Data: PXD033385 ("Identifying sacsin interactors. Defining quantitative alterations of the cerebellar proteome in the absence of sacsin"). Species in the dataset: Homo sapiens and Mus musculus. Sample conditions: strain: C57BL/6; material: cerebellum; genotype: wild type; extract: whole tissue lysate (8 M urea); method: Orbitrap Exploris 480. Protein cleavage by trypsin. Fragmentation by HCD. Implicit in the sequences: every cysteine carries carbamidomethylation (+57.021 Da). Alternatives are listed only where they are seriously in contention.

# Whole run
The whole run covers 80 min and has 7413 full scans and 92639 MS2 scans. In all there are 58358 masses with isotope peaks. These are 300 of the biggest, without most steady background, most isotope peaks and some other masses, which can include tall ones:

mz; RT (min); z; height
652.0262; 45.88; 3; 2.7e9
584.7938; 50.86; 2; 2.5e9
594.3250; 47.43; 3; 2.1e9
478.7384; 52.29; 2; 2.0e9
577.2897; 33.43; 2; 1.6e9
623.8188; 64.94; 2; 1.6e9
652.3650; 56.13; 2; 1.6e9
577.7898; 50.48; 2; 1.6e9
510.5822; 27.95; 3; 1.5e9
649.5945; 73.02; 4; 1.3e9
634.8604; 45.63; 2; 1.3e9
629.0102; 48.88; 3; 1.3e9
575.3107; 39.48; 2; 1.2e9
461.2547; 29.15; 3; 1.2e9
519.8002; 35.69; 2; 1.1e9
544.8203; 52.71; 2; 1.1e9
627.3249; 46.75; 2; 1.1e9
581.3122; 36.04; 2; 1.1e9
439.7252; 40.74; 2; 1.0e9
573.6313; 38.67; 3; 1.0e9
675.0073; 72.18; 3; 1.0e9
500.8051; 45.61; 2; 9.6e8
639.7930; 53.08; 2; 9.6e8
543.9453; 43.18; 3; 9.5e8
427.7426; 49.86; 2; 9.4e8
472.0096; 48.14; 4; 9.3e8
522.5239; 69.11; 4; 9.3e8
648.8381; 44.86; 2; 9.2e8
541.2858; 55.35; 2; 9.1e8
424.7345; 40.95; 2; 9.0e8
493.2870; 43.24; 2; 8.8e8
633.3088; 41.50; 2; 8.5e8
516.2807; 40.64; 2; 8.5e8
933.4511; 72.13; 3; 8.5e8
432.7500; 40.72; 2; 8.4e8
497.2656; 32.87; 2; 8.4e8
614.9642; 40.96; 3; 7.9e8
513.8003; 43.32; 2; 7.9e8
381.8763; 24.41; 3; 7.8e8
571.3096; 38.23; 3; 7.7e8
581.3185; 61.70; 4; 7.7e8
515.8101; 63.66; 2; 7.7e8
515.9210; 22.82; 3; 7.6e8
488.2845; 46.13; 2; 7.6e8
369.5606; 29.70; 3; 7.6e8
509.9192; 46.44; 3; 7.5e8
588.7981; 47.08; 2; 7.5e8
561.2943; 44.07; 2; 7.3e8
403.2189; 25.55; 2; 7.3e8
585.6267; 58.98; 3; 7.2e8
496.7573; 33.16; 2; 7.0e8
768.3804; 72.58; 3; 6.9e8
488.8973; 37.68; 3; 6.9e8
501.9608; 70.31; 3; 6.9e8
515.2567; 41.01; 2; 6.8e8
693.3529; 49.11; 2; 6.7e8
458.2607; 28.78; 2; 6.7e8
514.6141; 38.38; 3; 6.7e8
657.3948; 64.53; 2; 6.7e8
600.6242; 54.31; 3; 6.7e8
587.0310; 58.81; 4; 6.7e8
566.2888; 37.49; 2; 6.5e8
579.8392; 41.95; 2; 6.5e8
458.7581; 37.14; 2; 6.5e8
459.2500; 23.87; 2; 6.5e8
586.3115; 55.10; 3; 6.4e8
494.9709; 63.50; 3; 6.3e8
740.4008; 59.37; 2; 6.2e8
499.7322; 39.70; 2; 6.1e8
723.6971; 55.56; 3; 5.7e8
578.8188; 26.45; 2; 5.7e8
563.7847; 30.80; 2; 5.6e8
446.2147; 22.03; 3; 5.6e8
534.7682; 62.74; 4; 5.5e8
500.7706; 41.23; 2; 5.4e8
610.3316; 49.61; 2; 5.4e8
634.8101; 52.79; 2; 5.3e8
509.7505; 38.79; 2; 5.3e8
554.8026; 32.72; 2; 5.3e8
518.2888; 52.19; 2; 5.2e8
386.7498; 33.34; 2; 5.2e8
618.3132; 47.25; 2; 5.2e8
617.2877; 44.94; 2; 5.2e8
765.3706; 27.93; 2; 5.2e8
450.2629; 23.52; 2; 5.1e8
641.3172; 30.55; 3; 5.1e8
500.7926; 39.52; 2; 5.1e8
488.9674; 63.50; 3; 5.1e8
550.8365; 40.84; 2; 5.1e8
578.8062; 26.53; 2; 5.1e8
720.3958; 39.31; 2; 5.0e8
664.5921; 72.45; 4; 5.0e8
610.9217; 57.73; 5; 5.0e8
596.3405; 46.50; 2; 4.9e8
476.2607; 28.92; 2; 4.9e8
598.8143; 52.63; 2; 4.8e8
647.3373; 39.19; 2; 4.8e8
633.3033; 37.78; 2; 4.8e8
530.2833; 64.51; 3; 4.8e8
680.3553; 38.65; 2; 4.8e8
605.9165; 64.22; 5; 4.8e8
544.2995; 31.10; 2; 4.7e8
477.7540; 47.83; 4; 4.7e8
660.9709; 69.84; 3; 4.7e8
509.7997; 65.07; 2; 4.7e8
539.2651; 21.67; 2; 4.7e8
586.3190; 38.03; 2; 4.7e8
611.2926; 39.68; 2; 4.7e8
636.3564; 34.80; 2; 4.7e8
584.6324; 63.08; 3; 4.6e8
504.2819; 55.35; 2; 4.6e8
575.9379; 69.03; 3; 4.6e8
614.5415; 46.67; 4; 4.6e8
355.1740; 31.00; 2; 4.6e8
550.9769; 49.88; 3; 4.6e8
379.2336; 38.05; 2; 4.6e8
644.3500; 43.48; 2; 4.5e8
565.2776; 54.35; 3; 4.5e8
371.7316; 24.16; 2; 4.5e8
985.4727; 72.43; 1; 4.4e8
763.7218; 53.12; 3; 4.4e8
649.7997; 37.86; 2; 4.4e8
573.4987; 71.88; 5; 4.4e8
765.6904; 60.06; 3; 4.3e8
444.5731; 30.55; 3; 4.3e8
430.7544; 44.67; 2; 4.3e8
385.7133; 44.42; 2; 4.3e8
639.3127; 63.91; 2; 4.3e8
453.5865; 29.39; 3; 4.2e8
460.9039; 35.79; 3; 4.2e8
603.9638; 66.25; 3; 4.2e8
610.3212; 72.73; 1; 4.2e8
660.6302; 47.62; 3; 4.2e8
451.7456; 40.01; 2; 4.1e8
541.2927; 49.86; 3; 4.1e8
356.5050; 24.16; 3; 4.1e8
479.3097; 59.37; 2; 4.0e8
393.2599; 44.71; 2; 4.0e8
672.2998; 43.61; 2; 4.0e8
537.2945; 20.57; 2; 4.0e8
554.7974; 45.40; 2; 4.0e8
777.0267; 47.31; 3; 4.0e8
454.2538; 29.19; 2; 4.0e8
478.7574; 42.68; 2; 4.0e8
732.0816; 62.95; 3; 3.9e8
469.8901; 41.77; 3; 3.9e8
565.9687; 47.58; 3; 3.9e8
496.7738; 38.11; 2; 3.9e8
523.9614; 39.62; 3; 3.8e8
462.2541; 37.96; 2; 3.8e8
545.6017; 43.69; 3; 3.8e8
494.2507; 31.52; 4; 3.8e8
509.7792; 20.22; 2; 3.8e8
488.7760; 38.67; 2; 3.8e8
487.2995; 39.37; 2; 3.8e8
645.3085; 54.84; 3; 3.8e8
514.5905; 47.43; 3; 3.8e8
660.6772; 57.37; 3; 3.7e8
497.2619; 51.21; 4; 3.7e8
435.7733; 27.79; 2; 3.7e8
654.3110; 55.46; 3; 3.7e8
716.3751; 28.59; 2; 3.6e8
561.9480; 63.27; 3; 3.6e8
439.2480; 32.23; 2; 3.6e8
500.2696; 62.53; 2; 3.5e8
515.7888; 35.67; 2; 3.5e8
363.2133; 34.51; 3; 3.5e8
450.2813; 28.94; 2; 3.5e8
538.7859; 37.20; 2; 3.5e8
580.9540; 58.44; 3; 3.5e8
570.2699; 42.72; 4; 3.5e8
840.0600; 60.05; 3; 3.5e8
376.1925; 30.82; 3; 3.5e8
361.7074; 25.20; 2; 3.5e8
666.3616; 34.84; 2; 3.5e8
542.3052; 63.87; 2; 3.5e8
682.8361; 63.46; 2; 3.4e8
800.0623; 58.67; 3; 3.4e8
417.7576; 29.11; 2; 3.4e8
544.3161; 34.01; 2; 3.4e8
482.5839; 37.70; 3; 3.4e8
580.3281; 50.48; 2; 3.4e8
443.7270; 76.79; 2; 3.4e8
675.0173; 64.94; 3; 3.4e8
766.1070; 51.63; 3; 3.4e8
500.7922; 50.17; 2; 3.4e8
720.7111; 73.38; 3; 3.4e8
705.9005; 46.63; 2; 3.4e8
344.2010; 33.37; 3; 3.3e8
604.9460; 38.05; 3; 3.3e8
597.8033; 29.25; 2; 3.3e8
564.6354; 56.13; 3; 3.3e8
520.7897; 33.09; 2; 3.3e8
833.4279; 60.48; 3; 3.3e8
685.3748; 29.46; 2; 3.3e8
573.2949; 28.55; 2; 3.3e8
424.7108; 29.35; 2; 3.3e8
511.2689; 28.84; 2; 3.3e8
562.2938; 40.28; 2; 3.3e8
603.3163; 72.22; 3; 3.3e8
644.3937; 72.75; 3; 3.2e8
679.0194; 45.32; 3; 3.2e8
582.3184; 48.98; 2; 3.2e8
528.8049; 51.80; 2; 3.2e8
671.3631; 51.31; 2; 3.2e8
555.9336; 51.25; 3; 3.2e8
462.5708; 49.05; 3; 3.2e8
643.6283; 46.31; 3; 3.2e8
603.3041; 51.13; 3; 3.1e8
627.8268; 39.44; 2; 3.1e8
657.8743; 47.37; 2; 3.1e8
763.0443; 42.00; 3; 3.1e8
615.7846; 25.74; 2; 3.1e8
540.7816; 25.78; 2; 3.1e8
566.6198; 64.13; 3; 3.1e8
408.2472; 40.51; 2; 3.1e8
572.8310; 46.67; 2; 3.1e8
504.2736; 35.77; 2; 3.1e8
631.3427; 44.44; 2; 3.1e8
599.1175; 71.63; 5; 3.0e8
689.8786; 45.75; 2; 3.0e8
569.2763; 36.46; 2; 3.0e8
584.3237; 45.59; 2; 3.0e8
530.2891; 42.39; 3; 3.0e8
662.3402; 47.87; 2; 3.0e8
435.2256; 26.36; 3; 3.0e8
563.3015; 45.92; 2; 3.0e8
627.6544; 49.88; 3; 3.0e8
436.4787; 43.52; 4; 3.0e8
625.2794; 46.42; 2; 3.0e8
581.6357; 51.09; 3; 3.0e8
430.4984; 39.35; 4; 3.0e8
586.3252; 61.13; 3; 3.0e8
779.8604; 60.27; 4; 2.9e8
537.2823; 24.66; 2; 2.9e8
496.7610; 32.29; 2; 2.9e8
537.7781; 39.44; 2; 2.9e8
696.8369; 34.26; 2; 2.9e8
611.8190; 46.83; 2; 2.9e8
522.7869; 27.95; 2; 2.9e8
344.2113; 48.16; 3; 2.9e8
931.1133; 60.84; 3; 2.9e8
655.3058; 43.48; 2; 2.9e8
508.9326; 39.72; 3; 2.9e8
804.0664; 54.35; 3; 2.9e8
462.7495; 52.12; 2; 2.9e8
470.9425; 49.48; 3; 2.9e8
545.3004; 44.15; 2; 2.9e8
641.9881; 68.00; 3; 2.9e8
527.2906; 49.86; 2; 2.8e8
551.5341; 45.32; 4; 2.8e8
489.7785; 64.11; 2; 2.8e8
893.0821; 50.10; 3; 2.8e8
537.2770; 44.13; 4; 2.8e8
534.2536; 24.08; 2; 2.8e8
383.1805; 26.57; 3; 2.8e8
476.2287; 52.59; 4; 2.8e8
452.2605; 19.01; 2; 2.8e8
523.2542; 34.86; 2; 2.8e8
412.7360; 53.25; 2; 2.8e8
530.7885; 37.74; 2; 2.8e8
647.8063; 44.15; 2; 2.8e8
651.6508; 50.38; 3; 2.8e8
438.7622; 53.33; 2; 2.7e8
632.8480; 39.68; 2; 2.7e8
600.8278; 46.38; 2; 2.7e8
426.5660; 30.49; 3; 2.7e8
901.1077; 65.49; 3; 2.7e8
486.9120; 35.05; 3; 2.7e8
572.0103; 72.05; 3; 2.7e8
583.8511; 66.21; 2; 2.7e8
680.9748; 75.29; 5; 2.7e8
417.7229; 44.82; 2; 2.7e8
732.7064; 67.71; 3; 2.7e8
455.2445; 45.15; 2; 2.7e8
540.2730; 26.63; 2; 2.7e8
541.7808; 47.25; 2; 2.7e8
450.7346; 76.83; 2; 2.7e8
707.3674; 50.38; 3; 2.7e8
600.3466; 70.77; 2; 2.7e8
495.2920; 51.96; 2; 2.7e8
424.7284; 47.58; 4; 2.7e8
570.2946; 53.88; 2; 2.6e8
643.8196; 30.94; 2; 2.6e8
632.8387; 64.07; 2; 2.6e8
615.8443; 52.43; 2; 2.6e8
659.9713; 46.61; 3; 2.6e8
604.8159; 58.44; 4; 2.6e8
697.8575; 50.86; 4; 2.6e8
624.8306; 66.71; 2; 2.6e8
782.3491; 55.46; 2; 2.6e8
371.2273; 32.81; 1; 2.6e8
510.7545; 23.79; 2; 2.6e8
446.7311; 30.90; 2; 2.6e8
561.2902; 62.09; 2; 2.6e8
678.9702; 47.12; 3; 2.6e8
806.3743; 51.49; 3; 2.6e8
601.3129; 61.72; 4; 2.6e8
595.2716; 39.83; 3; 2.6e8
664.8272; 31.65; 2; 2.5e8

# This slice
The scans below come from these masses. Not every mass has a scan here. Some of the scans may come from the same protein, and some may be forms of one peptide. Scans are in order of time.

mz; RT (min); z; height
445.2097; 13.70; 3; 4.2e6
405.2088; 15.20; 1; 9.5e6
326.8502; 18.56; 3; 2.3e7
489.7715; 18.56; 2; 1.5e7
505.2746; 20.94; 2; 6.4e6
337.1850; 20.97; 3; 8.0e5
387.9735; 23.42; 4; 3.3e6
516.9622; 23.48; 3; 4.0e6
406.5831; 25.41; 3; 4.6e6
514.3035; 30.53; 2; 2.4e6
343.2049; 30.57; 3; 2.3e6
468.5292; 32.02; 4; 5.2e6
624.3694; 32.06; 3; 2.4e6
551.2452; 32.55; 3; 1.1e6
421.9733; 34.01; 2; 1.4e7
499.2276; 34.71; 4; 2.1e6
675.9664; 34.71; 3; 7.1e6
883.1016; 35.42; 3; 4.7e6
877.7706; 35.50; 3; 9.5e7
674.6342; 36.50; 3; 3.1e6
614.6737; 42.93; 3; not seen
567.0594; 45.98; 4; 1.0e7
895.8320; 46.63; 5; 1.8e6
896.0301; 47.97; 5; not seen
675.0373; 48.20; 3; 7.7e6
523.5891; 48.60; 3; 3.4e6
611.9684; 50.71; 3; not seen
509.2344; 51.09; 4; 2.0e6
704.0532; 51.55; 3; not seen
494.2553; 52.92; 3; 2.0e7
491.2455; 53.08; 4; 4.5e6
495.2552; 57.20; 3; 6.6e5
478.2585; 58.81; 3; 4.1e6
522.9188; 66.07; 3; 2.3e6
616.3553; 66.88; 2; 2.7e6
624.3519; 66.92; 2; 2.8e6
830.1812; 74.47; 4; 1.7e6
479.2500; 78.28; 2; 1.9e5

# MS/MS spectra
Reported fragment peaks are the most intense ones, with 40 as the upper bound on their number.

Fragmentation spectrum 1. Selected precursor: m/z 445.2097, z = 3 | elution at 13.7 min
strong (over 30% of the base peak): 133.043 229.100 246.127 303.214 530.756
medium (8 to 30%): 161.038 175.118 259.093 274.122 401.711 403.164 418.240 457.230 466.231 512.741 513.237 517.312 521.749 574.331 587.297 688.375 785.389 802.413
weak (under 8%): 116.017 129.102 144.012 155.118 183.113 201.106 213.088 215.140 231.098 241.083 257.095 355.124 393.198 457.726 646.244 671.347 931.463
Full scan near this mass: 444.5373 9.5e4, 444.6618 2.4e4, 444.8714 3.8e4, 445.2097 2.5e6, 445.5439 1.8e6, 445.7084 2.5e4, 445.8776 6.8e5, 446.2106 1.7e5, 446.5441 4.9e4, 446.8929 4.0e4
Likeliest peptide: CLEENNGVDKR (favoured, 80%); CIEENNGVDKR (outside chance, 15%)
Leucine and isoleucine cannot be told apart here.
Annotated peaks, assuming the first: a1+ (133.043), y1+ (175.118), internal-EE-CO (231.098), internal-EE-H2O (241.083), a2+ (246.127), internal-EE (259.093), b2+ (274.122), y2+ (303.214), y7-NH3++ (393.198), y7++ (401.711), b3+ (403.164), y3+ (418.240), y8-H2O++ (457.230), y8-NH3++ (457.726), y8++ (466.231), y4+ (517.312), y9-H2O++ (521.749), y9++ (530.756), y5+ (574.331), y10++ (587.297), b5+ (646.244), y6-NH3+ (671.347), y6+ (688.375), y7-NH3+ (785.389), y7+ (802.413), y8+ (931.463)

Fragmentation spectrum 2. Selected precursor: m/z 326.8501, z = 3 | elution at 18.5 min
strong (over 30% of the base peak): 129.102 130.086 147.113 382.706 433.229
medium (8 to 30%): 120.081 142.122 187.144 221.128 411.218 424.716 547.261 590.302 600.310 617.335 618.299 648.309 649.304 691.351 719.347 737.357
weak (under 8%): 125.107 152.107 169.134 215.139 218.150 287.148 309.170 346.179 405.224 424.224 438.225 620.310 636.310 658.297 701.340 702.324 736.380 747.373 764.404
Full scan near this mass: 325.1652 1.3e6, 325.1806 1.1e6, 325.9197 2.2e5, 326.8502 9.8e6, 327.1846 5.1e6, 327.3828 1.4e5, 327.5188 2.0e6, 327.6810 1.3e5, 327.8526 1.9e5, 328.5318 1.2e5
Likeliest peptide: LTFRENAK (secure, 99%)
Annotated peaks: imm F (120.081), y1-H2O+ (129.102), y1-NH3+ (130.086), y1+ (147.113), a2+ (187.144), b2+ (215.139), y2+ (218.150), y5++ (309.170), y6++ (382.706), internal-TFR (405.224), y7-H2O++ (424.224), y7-NH3++ (424.716), y7++ (433.229), internal-FREN (547.261), y5-NH3+ (600.310), y5+ (617.335), y6-NH3+ (747.373), y6+ (764.404)

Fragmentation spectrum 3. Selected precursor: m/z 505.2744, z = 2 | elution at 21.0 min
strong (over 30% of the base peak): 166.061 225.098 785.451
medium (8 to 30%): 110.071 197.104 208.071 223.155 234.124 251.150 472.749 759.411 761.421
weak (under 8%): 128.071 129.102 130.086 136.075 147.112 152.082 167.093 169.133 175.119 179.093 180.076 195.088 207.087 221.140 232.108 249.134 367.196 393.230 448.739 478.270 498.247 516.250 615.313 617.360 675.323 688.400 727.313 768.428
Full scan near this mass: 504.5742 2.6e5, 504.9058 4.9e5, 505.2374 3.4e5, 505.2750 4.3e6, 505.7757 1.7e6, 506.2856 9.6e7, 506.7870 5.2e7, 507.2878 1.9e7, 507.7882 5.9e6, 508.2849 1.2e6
Likeliest peptide: SHPASELLR (secure, 99%)
Annotated peaks: imm H (110.071), y1+ (175.119), a2+ (197.104), b2-H2O+ (207.087), b2+ (225.098), y7++ (393.230), y5+ (617.360), y6+ (688.400), y7-NH3+ (768.428), y7+ (785.451)

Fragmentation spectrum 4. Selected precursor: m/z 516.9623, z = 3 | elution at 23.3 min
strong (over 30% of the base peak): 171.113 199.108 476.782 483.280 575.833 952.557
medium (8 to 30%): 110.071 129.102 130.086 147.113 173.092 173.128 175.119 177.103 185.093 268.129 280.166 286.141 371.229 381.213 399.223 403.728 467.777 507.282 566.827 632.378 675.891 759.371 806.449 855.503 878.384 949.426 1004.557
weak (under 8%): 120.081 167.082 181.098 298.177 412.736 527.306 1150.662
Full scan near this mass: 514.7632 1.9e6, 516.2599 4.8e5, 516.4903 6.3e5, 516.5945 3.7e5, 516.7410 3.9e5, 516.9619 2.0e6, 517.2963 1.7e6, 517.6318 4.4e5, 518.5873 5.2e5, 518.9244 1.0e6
Likeliest peptide: TPSLPTPPTREPKK (secure, 99%)
Annotated peaks: y1-H2O+ (129.102), y1-NH3+ (130.086), y1+ (147.113), internal-PS-H2O (167.082), a2+ (171.113), b2-H2O+ (181.098), internal-PS (185.093), b2+ (199.108), b3-H2O+ (268.129), internal-PSL-H2O (280.166), b3+ (286.141), internal-PSL (298.177), a4+ (371.229), b4-H2O+ (381.213), b4+ (399.223), y8-H2O++ (467.777), y8++ (476.782), y13+++ (483.280), y9++ (527.306), y10-H2O++ (566.827), y10++ (575.833), y11++ (632.378), y12++ (675.891), y7+ (855.503), y8+ (952.557), y10+ (1150.662)

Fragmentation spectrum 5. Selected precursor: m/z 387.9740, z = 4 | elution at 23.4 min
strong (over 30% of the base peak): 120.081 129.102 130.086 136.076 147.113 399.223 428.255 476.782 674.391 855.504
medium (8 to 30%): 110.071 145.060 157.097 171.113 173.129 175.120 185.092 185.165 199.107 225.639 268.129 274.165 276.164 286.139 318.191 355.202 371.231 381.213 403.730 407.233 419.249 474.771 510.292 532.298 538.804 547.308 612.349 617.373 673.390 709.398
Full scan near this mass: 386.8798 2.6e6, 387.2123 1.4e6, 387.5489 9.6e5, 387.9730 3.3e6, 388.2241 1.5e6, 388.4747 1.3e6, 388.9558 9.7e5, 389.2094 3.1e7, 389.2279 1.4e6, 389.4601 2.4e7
Same neutral mass as scan 4, in a different charge state and at about the same time. Shared peaks include scan 4's b2+, b3+, b4+, y1+, y7+ and y8++.
Likeliest peptide: TPSLPTPPTREPKK (probable, 90%)
Annotated peaks: y1-H2O+ (129.102), y1-NH3+ (130.086), y1+ (147.113), internal-PS-CO (157.097), a2+ (171.113), internal-PS (185.092), b2+ (199.107), b3-H2O+ (268.129), b3+ (286.139), y8+++ (318.191), a4+ (371.231), b4-H2O+ (381.213), b4+ (399.223), y7-H2O++ (419.249), y7++ (428.255), y8++ (476.782), internal-PTREPK (709.398), y7+ (855.504)

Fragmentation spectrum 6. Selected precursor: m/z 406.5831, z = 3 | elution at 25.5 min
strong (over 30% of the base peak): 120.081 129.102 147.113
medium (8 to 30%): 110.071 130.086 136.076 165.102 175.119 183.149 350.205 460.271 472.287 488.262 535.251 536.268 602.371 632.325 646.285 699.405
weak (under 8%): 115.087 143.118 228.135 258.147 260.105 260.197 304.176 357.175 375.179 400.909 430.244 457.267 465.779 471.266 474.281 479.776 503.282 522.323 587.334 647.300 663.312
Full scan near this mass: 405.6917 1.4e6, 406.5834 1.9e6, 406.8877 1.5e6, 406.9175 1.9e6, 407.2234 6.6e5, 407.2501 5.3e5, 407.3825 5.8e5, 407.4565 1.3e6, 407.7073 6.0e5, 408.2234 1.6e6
Likeliest peptide: FRIGKQEVIK (secure, 99%)
Annotated peaks: imm F (120.081), y1-H2O+ (129.102), y1-NH3+ (130.086), y1+ (147.113), y2+ (260.197), b2+ (304.176), internal-QEV (357.175), prec-NH3+++ (400.909), b7++ (430.244), b8-NH3++ (471.266), b4+ (474.281), b8++ (479.776), b5+ (602.371)
Probably co-isolated: RMSLVEEGAVK (3+, m/z 406.89): b3+ (375.179), b4+ (488.262), y5+ (503.282), b5+ (587.334), y6+ (632.325)

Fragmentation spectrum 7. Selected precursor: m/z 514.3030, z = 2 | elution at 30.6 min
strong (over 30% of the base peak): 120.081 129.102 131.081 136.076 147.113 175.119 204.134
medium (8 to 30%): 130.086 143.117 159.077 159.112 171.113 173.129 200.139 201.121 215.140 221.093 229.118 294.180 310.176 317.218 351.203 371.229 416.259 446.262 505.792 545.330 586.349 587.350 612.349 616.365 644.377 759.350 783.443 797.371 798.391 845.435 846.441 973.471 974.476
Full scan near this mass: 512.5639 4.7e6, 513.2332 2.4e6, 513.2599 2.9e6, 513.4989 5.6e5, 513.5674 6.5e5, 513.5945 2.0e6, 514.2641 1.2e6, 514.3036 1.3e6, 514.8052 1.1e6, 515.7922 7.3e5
Likeliest peptide: NLRLDLQR (probable, 90%)
Annotated peaks: y1+ (175.119), a2+ (200.139), y3+ (416.259), prec-NH3++ (505.792), b5+ (612.349), y5+ (644.377), y6-NH3+ (783.443)

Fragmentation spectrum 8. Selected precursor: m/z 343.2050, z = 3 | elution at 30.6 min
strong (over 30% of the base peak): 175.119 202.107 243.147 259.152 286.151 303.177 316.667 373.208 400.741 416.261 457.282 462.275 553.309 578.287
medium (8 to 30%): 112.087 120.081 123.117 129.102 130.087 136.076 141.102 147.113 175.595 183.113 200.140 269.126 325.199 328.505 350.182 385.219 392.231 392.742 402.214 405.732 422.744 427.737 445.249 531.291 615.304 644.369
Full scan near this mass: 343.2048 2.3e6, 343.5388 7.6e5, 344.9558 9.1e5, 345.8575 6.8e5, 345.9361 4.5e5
Same neutral mass as scan 7, in a different charge state and at about the same time. Shared peaks include scan 7's y1+, y3+ and y5+.
Likeliest peptide: NLRLDLQR (secure, 99%)
Annotated peaks: imm R-NH3 (112.087), y1+ (175.119), a2+ (200.140), y2-NH3+ (286.151), y2+ (303.177), internal-RLD (385.219), y6-NH3++ (392.231), y6++ (400.741), y3+ (416.261), y7++ (457.282), y4+ (531.291), y5+ (644.369)

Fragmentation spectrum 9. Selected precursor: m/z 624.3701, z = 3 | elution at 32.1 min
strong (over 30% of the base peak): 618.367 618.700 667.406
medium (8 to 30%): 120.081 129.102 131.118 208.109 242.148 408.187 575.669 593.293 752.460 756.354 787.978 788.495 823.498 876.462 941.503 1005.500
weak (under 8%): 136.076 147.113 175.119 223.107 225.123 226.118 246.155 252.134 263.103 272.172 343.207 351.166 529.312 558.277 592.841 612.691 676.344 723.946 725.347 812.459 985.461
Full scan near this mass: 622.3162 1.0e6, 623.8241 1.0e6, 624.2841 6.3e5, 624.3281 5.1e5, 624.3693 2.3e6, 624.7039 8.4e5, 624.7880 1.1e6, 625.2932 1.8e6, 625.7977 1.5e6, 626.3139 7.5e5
Likeliest peptide: QPAAGLPGRPVSRVPQLK (probable, 90%)
Annotated peaks: y1-H2O+ (129.102), y1+ (147.113), b2-H2O+ (208.109), b2+ (226.118), b4-NH3+ (351.166), b5-NH3+ (408.187), prec-H2O+++ (618.367), prec-NH3+++ (618.700), y12++ (667.406), y13++ (723.946), y14++ (752.460), y15++ (787.978), y16++ (823.498)
Probably co-isolated: LQESLM(+15.99)SVAPR (2+, m/z 623.83): y1+ (175.119), b2+ (242.148), y2+ (272.172), y3+ (343.207), y5+ (529.312), y6+ (676.344), y8+ (876.462), y9+ (1005.500)

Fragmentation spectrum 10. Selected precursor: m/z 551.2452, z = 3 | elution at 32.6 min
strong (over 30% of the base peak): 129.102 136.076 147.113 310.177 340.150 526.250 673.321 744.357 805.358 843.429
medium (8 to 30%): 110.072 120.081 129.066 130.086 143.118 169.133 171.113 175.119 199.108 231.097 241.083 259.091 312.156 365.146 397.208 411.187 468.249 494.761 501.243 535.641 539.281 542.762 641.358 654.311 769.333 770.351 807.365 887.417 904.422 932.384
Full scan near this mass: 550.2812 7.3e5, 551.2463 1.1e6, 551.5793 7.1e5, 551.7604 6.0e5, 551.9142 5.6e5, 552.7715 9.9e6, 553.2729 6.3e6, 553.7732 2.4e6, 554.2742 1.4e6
Likeliest peptide: NSYVAGQYDDAASYK (secure, 99%)
Annotated peaks: y1-H2O+ (129.102), y1-NH3+ (130.086), imm Y (136.076), y1+ (147.113), y3++ (199.108), y2+ (310.177), b3+ (365.146), y3+ (397.208), y4+ (468.249), y5+ (539.281), y6+ (654.311), y7+ (769.333)

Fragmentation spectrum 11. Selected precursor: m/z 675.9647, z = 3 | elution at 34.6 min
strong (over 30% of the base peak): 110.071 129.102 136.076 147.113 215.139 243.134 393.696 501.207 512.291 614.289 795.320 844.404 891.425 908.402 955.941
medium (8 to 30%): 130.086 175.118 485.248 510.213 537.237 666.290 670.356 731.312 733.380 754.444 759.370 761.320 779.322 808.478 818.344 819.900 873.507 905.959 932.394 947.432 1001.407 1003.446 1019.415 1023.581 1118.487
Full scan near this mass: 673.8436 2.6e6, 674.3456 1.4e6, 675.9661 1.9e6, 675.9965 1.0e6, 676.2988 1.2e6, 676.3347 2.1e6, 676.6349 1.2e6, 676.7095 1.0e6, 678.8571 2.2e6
Likeliest peptide: NRDVEM(+15.99)GNSVIEENEM(+15.99)K (secure, 99%)
Annotated peaks: y1-H2O+ (129.102), y1-NH3+ (130.086), y1+ (147.113), b4+ (485.248), b9-H2O++ (501.207), b9++ (510.213), y4+ (537.237), b5+ (614.289), b6+ (761.320), y6+ (795.320), b7+ (818.344), y7-CH4SO+ (844.404), y7+ (908.402), b8+ (932.394), b9-H2O+ (1001.407), b9+ (1019.415), b10+ (1118.487)

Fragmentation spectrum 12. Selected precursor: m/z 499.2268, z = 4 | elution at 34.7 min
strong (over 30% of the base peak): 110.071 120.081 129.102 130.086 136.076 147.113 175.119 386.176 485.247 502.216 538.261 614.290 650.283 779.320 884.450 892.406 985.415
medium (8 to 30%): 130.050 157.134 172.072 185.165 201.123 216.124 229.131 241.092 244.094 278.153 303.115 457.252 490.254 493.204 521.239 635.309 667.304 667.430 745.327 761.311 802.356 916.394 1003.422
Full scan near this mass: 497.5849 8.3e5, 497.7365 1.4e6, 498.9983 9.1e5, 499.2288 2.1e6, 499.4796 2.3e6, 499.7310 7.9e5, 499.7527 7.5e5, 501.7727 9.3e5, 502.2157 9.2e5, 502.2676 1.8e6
Against scan 11, the neutral mass is about 31.99 Da lighter. Recurring here: scan 11's b4+, b5+ and y1+.
Likeliest peptide: NRDVEMGNSVIEENEMK (secure, 99%)
Annotated peaks: y1-H2O+ (129.102), y1-NH3+ (130.086), y1+ (147.113), internal-GN (172.072), internal-EN (244.094), y2+ (278.153), b3+ (386.176), a4+ (457.252), b4+ (485.247), b9-H2O++ (493.204), b9++ (502.216), y4+ (521.239), b5+ (614.290), y5+ (650.283), b6+ (745.327), y6-H2O+ (761.311), y6+ (779.320), b7+ (802.356), y7+ (892.406), b8+ (916.394), b9-H2O+ (985.415), b9+ (1003.422)

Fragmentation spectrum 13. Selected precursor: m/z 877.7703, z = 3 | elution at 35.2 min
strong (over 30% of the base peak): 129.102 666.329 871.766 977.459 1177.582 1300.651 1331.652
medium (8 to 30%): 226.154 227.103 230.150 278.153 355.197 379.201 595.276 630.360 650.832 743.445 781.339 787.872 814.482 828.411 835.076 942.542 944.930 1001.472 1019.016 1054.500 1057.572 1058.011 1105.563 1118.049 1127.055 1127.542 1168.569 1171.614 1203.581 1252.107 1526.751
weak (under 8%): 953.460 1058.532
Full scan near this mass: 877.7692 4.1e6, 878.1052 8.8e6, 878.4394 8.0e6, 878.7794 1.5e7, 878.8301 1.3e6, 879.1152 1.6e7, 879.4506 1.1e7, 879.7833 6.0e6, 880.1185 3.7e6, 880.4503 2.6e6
Likeliest peptide: KPYQLIAQDNEPEKPVADSETKM (secure, 99%)
Annotated peaks: b2+ (226.154), internal-EP (227.103), internal-TK (230.150), y2+ (278.153), internal-PEK (355.197), y3+ (379.201), y5+ (595.276), b5+ (630.360), b11++ (650.832), y12++ (666.329), b6+ (743.445), y7+ (781.339), y14++ (787.872), b7+ (814.482), y22+++ (835.076), prec-H2O+++ (871.766), b8+ (942.542), y17++ (944.930), y9+ (977.459), y18++ (1001.472), b18++ (1019.016), b9+ (1057.572), y19++ (1058.011), y10+ (1105.563), b20-H2O++ (1118.049), b20++ (1127.055), b21-H2O++ (1168.569), b10+ (1171.614), b21++ (1177.582), y21++ (1203.581), y22++ (1252.107), b11+ (1300.651), y12+ (1331.652), b13+ (1526.751)

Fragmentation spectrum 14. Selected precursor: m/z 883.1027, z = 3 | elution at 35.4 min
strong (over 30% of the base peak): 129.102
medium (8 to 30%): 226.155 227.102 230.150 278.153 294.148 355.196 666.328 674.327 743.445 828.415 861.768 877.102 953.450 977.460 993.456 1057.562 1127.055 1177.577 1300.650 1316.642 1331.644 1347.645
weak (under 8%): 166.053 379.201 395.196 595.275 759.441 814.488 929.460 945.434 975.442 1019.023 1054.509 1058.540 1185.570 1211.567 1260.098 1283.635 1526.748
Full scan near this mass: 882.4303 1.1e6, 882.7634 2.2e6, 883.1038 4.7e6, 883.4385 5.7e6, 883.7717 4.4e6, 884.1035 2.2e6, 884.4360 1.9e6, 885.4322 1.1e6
Relative to scan 13, the neutral mass is about 16.00 Da heavier. The peaks in common include scan 13's b6+, b7+, b9+, b11+, b13+, b18++, b20++ and b21++. Moved by the same mass, divided by the ion's charge: that scan's y2+ to 294.148, y3+ to 395.196, y9+ to 993.456, y12+ to 1347.645, y12++ to 674.327.
Likeliest peptide: KPYQLIAQDNEPEKPVADSETKM(+15.99) (secure, 99%)
Annotated peaks: y1+ (166.053), b2+ (226.155), internal-EP (227.102), y2-CH4SO+ (230.150), y2+ (294.148), internal-PEK (355.196), y3+ (395.196), y12++ (674.327), b6+ (743.445), b7+ (814.488), prec-CH4SO+++ (861.768), prec-H2O+++ (877.102), y9-CH4SO+ (929.460), y9-H2O+ (975.442), y9+ (993.456), b18++ (1019.023), b9+ (1057.562), b20++ (1127.055), b21++ (1177.577), y21++ (1211.567), y22++ (1260.098), b11-NH3+ (1283.635), b11+ (1300.650), y12+ (1347.645), b13+ (1526.748)

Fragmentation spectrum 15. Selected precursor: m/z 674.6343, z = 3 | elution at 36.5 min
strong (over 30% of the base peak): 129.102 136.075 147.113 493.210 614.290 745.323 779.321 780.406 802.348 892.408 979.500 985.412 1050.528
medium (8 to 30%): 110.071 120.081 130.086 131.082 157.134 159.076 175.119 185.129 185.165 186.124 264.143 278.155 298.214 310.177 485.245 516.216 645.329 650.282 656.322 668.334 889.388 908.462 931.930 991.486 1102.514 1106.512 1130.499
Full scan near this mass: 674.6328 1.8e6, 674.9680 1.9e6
Compared with scan 12, the neutral mass is about 28.00 Da heavier. The peaks in common include that scan's b5+, b6+, b7+, y1+, y2+, y5+, y6+ and y7+. Shifted by that mass, divided by the ion's charge: that scan's b9++ to 516.216.
Likeliest peptide: NRDVEMGNS(+27.99)VIEENEMK (probable, 90%)
Annotated peaks: y1-H2O+ (129.102), y1-NH3+ (130.086), y1+ (147.113), y2+ (278.155), b4+ (485.245), b9++ (516.216), b5+ (614.290), y5+ (650.282), b6+ (745.323), y6+ (779.321), b7+ (802.348), y7+ (892.408), y8+ (991.486), y9+ (1106.512), b10+ (1130.499)

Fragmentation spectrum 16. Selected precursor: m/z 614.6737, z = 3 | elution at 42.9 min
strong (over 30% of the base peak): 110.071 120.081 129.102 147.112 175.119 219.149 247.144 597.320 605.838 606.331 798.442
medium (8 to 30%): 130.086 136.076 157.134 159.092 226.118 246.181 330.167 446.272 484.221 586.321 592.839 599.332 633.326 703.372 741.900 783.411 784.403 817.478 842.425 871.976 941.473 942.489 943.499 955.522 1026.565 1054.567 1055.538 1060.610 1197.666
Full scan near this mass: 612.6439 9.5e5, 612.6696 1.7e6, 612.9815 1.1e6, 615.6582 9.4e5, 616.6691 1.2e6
Likeliest peptide: VFLGEVHSGVSGTQVVVK (probable, 90%)
Annotated peaks: imm H (110.071), imm F (120.081), y1-H2O+ (129.102), y1-NH3+ (130.086), y1+ (147.112), a2+ (219.149), y2+ (246.181), b2+ (247.144), y12++ (599.332), y15++ (741.900), y16++ (798.442), y8+ (817.478), y17++ (871.976), y11+ (1060.610), y12+ (1197.666)

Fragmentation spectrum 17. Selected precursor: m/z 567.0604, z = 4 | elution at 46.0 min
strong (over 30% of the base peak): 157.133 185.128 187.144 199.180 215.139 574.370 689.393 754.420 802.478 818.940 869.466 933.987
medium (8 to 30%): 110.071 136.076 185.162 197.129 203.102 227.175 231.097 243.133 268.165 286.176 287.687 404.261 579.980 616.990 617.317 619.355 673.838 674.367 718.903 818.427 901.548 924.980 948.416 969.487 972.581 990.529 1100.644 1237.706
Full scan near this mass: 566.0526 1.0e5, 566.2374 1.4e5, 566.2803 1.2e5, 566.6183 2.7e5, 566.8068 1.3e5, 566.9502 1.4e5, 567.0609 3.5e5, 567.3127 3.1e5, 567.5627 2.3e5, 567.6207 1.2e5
Likeliest peptide: LATLETEAAQHQAVIDGLTRK (secure, 99%)
Annotated peaks: imm H (110.071), a2+ (157.133), b2+ (185.128), internal-TL-CO (187.144), internal-TL-H2O (197.129), internal-ET-CO (203.102), internal-TL (215.139), internal-ET (231.097), internal-LE (243.133), y7+++ (268.165), b3+ (286.176), y5++ (287.687), y3+ (404.261), y5+ (574.370), y16+++ (579.980), y11++ (619.355), b13-H2O++ (673.838), y6+ (689.393), y13++ (718.903), y14++ (754.420), y7+ (802.478), y15++ (818.940), y16++ (869.466), y8+ (901.548), y17-H2O++ (924.980), y17++ (933.987), y9+ (972.581), y18++ (990.529), y10+ (1100.644), y11+ (1237.706)

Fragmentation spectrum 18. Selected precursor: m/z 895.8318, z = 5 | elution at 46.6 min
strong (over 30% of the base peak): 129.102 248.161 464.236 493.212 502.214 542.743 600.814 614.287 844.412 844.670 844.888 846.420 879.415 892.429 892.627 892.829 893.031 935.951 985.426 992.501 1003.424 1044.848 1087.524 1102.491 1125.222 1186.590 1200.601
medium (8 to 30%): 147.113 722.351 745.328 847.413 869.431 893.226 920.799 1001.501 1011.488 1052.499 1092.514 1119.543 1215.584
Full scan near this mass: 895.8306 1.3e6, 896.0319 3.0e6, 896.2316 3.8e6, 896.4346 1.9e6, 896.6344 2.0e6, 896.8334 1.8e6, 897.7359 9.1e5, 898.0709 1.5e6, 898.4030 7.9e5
Relative to scan 12, the neutral mass is about 2481.24 Da heavier. The peaks in common include scan 12's b5+, b6+, b9+, b9++ and y1+.
Likeliest peptide: NRDVEMGNSVIEENEMKKPYQLIAQDNEPEKPVADSETK (probable, 90%)
Annotated peaks: y1-H2O+ (129.102), y1+ (147.113), y2+ (248.161), y4+ (464.236), b9-H2O++ (493.212), b9++ (502.214), b10-H2O++ (542.743), y11++ (600.814), b5+ (614.287), y13++ (722.351), b6+ (745.328), y8+ (846.420), y16++ (879.415), prec-NH3^5 (892.429), prec-NH3^5 isotope (892.627), prec-NH3^5 2nd isotope (892.829), prec-NH3^5 3rd isotope (893.031), y17++ (935.951), b9-H2O+ (985.426), y18++ (992.501), y26+++ (1001.501), b9+ (1003.424), b26+++ (1011.488), b18++ (1052.499), y28+++ (1087.524), b28+++ (1092.514), b10+ (1102.491), prec++++ (1119.543), y29+++ (1125.222), y21++ (1186.590), y11+ (1200.601), b11+ (1215.584)

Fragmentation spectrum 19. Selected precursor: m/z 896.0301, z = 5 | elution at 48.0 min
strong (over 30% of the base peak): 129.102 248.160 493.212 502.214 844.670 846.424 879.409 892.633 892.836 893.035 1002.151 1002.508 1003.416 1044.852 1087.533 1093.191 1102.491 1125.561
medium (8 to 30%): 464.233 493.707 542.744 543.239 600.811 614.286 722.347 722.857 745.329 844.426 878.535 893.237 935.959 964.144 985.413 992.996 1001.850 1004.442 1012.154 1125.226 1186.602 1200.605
Likeliest peptide: NRDVEMGNSVIEENEMKKPYQLIAQDNEPEKPVADSETK via the M+1 peak (uncertain, 45%); NRDVEMGNSVIEEN(+0.98)EMKKPYQLIAQDNEPEKPVADSETK (outside chance, 35%)
Deamidation and a 13C precursor both add about 1 Da.
Annotated peaks, assuming the first: y1-H2O+ (129.102), y2+ (248.160), y4+ (464.233), b9-H2O++ (493.212), b9-NH3++ (493.707), b9++ (502.214), b10-H2O++ (542.744), b10-NH3++ (543.239), y11++ (600.811), b5+ (614.286), y13++ (722.347), b6+ (745.329), y8+ (846.424), y16++ (879.409), y17++ (935.959), b9-H2O+ (985.413), b9+ (1003.416), y28+++ (1087.533), b10+ (1102.491), y29+++ (1125.226), y29+++ isotope (1125.561), y21++ (1186.602), y11+ (1200.605)

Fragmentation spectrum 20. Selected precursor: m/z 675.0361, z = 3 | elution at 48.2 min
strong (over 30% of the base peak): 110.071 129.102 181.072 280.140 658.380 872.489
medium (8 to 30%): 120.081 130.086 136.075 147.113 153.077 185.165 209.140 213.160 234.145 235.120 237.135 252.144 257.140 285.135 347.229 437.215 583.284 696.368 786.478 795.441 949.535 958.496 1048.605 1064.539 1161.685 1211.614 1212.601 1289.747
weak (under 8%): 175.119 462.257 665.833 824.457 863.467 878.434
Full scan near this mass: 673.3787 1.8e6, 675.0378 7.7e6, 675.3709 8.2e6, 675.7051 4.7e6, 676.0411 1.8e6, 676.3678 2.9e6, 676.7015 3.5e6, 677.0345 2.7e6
Likeliest peptide: (+43.01)-HVPGGGSVQIVYKPVDLSK (probable, 90%)
Annotated peaks: imm H (110.071), y1-H2O+ (129.102), y1-NH3+ (130.086), imm Y (136.075), y1+ (147.113), a1+ (153.077), b1+ (181.072), internal-IV-CO (185.165), internal-IV (213.160), y2+ (234.145), a2+ (252.144), b2+ (280.140), y3+ (347.229), y4+ (462.257), y6+ (658.380), y7+ (786.478), y15++ (795.441), y17++ (872.489), y8+ (949.535), y9+ (1048.605), y10+ (1161.685), y11+ (1289.747)

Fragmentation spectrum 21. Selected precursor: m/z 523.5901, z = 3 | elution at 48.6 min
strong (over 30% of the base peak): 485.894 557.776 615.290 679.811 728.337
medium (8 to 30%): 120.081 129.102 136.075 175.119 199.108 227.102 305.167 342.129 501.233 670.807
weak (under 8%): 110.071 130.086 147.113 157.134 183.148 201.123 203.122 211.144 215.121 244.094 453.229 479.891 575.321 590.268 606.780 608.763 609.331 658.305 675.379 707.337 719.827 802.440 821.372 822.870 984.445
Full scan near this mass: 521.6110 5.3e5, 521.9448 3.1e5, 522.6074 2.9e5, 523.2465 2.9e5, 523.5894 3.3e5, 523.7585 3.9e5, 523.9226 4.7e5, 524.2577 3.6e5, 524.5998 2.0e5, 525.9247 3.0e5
Likeliest peptide: LPEN(+0.98)LYNDRMFR (secure, 99%)
Annotated peaks: imm F (120.081), imm Y (136.075), y1+ (175.119), a2+ (183.148), internal-PE-CO (199.108), b2+ (211.144), internal-PE (227.102), y4++ (305.167), internal-PEN(+0.98) (342.129), y3+ (453.229), y11+++ (485.894), y7++ (501.233), y8++ (557.776), y9-NH3++ (606.780), y4+ (609.331), y9++ (615.290), y10-H2O++ (670.807), y10++ (679.811), y11-NH3++ (719.827), y11++ (728.337), y6-NH3+ (821.372)

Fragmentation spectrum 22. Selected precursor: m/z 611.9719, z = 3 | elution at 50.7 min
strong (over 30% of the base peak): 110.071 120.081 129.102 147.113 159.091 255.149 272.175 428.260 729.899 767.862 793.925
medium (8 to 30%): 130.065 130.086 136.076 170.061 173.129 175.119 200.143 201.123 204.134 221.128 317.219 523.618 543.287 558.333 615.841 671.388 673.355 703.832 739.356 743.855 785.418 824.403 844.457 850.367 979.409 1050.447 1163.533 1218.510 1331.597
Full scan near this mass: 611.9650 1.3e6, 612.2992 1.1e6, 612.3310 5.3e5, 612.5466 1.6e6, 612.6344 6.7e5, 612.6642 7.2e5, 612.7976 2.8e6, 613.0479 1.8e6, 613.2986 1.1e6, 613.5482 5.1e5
Likeliest peptide: RWGFGMDEALKDPVGR (probable, 90%)
Annotated peaks: imm F (120.081), imm W (159.091), y1+ (175.119), y4+ (428.260), y5+ (543.287), y6+ (671.388), b12++ (703.832), b7+ (850.367), b8+ (979.409), b9+ (1050.447), b10+ (1163.533)

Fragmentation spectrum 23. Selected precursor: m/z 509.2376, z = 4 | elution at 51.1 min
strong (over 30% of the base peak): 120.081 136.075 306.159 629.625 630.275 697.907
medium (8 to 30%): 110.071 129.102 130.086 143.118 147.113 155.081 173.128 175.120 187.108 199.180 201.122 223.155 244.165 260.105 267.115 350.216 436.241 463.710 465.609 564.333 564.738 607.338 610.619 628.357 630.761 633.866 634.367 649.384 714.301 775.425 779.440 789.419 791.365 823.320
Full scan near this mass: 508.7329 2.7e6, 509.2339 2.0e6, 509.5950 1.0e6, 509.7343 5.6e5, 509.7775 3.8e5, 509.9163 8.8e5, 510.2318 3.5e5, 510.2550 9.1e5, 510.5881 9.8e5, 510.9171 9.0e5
Likeliest peptide: FGVRFPAMSDAYDRDMR (secure, 99%)
Annotated peaks: imm F (120.081), imm Y (136.075), y1+ (175.120), y2+ (306.159), y7++ (463.710), y9++ (564.738), b5+ (607.338), y15+++ (610.619), y16+++ (629.625), y12++ (714.301), b7+ (775.425)

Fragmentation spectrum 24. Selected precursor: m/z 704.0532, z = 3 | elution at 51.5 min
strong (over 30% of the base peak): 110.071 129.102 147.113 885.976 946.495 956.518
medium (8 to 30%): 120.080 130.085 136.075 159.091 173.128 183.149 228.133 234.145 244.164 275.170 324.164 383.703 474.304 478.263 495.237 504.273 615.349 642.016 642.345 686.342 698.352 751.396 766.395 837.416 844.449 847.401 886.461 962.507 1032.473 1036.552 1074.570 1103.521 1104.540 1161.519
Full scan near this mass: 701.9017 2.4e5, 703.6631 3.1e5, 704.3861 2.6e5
Likeliest peptide: SVHVAGLSWVKPGSVQPFSK (probable, 90%)
Annotated peaks: imm H (110.071), imm F (120.080), y1-H2O+ (129.102), y1-NH3+ (130.085), y1+ (147.113), imm W (159.091), internal-VAG (228.133), y2+ (234.145), b3+ (324.164), y4+ (478.263), y18+++ (642.016), y18+++ isotope (642.345), b8+ (751.396), y16++ (844.449), y9+ (946.495), y18++ (962.507), b10+ (1036.552), y10+ (1074.570)

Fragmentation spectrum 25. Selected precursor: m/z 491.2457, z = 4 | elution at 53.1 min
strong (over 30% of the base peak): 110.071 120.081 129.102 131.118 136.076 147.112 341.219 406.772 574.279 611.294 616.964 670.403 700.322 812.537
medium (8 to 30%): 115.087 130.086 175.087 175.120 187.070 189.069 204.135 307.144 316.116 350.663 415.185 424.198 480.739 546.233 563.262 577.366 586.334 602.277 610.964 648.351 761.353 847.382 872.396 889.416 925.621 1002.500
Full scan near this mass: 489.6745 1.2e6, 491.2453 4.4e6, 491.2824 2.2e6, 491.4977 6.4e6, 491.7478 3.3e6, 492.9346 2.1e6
Likeliest peptide: LQFRDVAGDIFHQQCK (secure, 99%)
Annotated peaks: imm H (110.071), imm F (120.081), y1-H2O+ (129.102), y1-NH3+ (130.086), y1+ (147.112), y2+ (307.144), y5++ (350.663), y6++ (424.198), y7++ (480.739), y4-NH3+ (546.233), y4+ (563.262), y14+++ (574.279), y10++ (602.277), y15+++ (616.964), y5+ (700.322), y6+ (847.382), b9+ (1002.500)

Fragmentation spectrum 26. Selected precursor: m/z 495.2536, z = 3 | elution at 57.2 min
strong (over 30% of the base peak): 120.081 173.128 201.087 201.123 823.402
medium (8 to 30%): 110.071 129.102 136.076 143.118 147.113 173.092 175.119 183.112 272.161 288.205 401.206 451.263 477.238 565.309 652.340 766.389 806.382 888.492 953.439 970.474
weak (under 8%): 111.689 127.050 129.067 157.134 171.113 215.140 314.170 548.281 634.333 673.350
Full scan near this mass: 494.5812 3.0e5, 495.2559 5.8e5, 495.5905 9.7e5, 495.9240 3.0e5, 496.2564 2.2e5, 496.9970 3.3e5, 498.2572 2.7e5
Likeliest peptide: TVAEIFGNSNYLR (secure, 99%)
Annotated peaks: imm F (120.081), imm Y (136.076), internal-VA-CO (143.118), internal-VA (171.113), internal-AE-CO (173.092), a2+ (173.128), y1+ (175.119), b2-H2O+ (183.112), internal-AE (201.087), b2+ (201.123), b3+ (272.161), y2+ (288.205), internal-AEI (314.170), b4+ (401.206), y3+ (451.263), y4-NH3+ (548.281), y4+ (565.309), y5-H2O+ (634.333), y5+ (652.340), y6+ (766.389), y7-NH3+ (806.382), y7+ (823.402), y8-NH3+ (953.439), y8+ (970.474)

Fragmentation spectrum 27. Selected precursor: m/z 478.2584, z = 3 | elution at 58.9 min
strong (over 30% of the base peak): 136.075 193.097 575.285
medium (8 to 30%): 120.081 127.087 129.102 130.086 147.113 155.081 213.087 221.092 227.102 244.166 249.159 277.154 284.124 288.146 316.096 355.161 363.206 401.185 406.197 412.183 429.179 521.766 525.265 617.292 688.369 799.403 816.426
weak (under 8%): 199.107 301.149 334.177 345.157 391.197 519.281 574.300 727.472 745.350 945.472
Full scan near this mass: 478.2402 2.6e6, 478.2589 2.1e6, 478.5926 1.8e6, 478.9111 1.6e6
Likeliest peptide: NMVQFNLQTLPK (uncertain, 55%)
Annotated peaks: imm F (120.081), y1-H2O+ (129.102), y1-NH3+ (130.086), y1+ (147.113), y2+ (244.166), b3+ (345.157)

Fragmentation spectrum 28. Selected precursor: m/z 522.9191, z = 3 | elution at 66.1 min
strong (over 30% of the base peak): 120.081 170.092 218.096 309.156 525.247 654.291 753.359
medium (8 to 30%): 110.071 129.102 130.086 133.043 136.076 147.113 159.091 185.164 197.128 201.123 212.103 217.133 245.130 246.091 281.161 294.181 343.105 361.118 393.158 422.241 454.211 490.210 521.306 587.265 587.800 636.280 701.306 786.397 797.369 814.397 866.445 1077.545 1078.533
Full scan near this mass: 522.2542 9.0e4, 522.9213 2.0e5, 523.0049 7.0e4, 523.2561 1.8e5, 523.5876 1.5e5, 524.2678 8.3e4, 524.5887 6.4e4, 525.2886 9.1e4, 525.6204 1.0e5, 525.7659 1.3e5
Likeliest peptide: NMFPPNLVEACFK (secure, 99%)
Annotated peaks: imm F (120.081), y1-H2O+ (129.102), y1-NH3+ (130.086), imm C(cam) (133.043), y1+ (147.113), internal-PN (212.103), internal-FP-CO (217.133), a2+ (218.096), internal-FP (245.130), b2+ (246.091), y2+ (294.181), internal-PPN (309.156), internal-EAC-H2O (343.105), internal-EAC (361.118), b3+ (393.158), internal-PPNL (422.241), y3+ (454.211), b4+ (490.210), internal-PPNLV (521.306), y4+ (525.247), b5+ (587.265), y10++ (587.800), y5-H2O+ (636.280), y5+ (654.291), b6+ (701.306), y6+ (753.359), a7+ (786.397), b7-NH3+ (797.369), b7+ (814.397), y7+ (866.445), y9+ (1077.545)

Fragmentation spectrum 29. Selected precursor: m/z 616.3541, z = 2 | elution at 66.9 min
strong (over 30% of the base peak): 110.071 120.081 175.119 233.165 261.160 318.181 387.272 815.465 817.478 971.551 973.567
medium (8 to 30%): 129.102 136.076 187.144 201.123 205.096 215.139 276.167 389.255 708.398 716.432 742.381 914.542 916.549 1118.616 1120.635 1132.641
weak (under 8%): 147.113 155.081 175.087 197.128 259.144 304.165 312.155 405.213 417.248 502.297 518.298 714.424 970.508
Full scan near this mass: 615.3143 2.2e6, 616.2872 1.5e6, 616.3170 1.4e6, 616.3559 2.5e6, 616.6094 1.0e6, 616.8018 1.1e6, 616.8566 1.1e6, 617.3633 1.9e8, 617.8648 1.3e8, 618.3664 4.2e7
Likeliest peptide: ILRHGHISGNK (secure, 99%)
Annotated peaks: imm H (110.071), y1-H2O+ (129.102), y1+ (147.113), y2+ (261.160), y3+ (318.181), y4+ (405.213), y5+ (518.298), b6+ (714.424), b8+ (914.542), b9+ (971.551), y10+ (1118.616)

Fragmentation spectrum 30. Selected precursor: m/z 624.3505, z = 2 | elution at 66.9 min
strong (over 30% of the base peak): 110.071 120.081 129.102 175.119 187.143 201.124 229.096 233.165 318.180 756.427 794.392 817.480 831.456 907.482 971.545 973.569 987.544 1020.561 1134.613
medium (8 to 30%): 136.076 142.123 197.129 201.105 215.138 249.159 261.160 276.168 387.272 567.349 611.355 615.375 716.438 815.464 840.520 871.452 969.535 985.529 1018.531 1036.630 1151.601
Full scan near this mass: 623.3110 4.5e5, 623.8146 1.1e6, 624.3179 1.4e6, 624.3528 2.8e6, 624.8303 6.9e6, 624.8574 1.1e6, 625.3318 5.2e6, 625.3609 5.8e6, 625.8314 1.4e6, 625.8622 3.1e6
Likeliest peptide: unassigned

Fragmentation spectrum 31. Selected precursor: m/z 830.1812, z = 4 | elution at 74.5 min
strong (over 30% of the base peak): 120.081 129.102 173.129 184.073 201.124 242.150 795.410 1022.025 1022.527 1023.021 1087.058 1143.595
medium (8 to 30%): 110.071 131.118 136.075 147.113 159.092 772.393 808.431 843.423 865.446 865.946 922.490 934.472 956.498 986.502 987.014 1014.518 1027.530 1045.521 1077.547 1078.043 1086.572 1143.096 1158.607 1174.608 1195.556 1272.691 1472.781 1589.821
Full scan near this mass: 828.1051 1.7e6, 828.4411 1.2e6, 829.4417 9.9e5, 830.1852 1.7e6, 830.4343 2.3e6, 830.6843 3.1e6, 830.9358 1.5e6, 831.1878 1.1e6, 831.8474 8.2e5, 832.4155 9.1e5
Likeliest peptide: MRDIAGQALAFVQDLVPALLNFHTYTEQR (probable, 90%)
Annotated peaks: imm H (110.071), imm F (120.081), imm Y (136.075), internal-IAG (242.150), y13++ (795.410), b8+ (843.423), b9+ (956.498), y17-NH3++ (1014.518), y17++ (1023.021), b10+ (1027.530), b11+ (1174.608), y9+ (1195.556), y13+ (1589.821)

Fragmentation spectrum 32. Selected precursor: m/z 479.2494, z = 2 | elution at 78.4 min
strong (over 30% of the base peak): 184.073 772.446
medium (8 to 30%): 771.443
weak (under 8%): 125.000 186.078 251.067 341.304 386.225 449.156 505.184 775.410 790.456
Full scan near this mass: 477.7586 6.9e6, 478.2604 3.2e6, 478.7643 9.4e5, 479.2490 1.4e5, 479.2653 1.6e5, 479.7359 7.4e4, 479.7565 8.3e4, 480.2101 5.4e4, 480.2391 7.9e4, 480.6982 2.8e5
Likeliest peptide: unassigned

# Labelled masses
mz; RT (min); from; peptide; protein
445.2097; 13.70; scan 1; CLEENNGVDKR (I or L uncertain); Slc1a3 (or a close relative)
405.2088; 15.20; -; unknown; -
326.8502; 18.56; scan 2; LTFRENAK; Mapt
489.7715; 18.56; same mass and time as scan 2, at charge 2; LTFRENAK; Mapt
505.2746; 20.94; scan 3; SHPASELLR; Mapt
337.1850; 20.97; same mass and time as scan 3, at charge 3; SHPASELLR; Mapt
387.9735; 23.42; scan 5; TPSLPTPPTREPKK; Mapt
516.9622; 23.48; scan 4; TPSLPTPPTREPKK; Mapt
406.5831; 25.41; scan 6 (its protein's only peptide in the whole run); FRIGKQEVIK; Fkbp1b (rests on one peptide)
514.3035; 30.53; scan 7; NLRLDLQR; Psmd5
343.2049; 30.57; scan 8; NLRLDLQR; Psmd5
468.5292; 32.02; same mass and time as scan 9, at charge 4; QPAAGLPGRPVSRVPQLK; Mapt
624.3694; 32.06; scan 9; QPAAGLPGRPVSRVPQLK; Mapt
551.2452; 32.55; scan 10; NSYVAGQYDDAASYK; G6pdx
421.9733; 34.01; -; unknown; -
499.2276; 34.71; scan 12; NRDVEMGNSVIEENEMK; Slc1a3
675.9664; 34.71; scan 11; NRDVEM(+15.99)GNSVIEENEM(+15.99)K; Slc1a3
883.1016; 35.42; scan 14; KPYQLIAQDNEPEKPVADSETKM(+15.99); Slc1a3
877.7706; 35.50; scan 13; KPYQLIAQDNEPEKPVADSETKM; Slc1a3
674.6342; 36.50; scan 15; NRDVEMGNS(+27.99)VIEENEMK; Slc1a3
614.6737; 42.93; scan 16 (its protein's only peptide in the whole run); VFLGEVHSGVSGTQVVVK; Aatk (rests on one peptide)
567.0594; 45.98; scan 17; LATLETEAAQHQAVIDGLTRK; Ppp1r21
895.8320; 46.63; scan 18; NRDVEMGNSVIEENEMKKPYQLIAQDNEPEKPVADSETK; Slc1a3
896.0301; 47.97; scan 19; NRDVEMGNSVIEENEMKKPYQLIAQDNEPEKPVADSETK via the M+1 peak (only a guess); Slc1a3, if the peptide is right
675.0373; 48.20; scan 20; (+43.01)-HVPGGGSVQIVYKPVDLSK; Mapt
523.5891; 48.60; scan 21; LPEN(+0.98)LYNDRMFR; UQCRB
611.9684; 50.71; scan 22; RWGFGMDEALKDPVGR; Rgs7
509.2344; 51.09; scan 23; FGVRFPAMSDAYDRDMR; Pnp
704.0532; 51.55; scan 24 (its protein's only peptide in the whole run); SVHVAGLSWVKPGSVQPFSK; Aktip (rests on one peptide)
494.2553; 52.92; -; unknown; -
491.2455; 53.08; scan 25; LQFRDVAGDIFHQQCK; G6pdx
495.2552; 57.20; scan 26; TVAEIFGNSNYLR; Psmd5
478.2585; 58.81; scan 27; NMVQFNLQTLPK (uncertain); Eif3d, if the peptide is right
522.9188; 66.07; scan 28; NMFPPNLVEACFK; Slc1a3 (or a close relative)
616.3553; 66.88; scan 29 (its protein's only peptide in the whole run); ILRHGHISGNK; FAM120A (rests on one peptide)
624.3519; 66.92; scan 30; unknown; -
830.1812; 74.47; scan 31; MRDIAGQALAFVQDLVPALLNFHTYTEQR; Ppp1r21
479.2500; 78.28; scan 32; unknown; -

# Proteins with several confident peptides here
- Scans 1, 11, 12, 13, 14, 15, 18 and 28: 5 peptides of Excitatory amino acid transporter 1 (Slc1a3, P56564). These scans cover residues 176-188, 375-385 and 504-543 of its 543 residues. 2 of the peptides could also come from a close relative. Scan 19 may belong here too.
- Scans 2, 3, 4, 5, 9 and 20: 5 peptides of Microtubule-associated protein tau (Mapt, P10637). These scans cover residues 164-172, 333-350, 504-517, 591-609 and 668-675 of its 733 residues.
- Scans 7, 8 and 26: 2 peptides of 26S proteasome non-ATPase regulatory subunit 5 (Psmd5, Q8BJY1). These scans cover residues 83-90 and 468-480 of its 504 residues.
- Scans 10 and 25: 2 peptides of Glucose-6-phosphate 1-dehydrogenase X (G6pdx, Q00612). These scans cover residues 105-119 and 371-386 of its 515 residues.
- Scans 17 and 31: 2 peptides of Protein phosphatase 1 regulatory subunit 21 (Ppp1r21, Q3TDD9). These scans cover residues 144-164 and 252-280 of its 780 residues.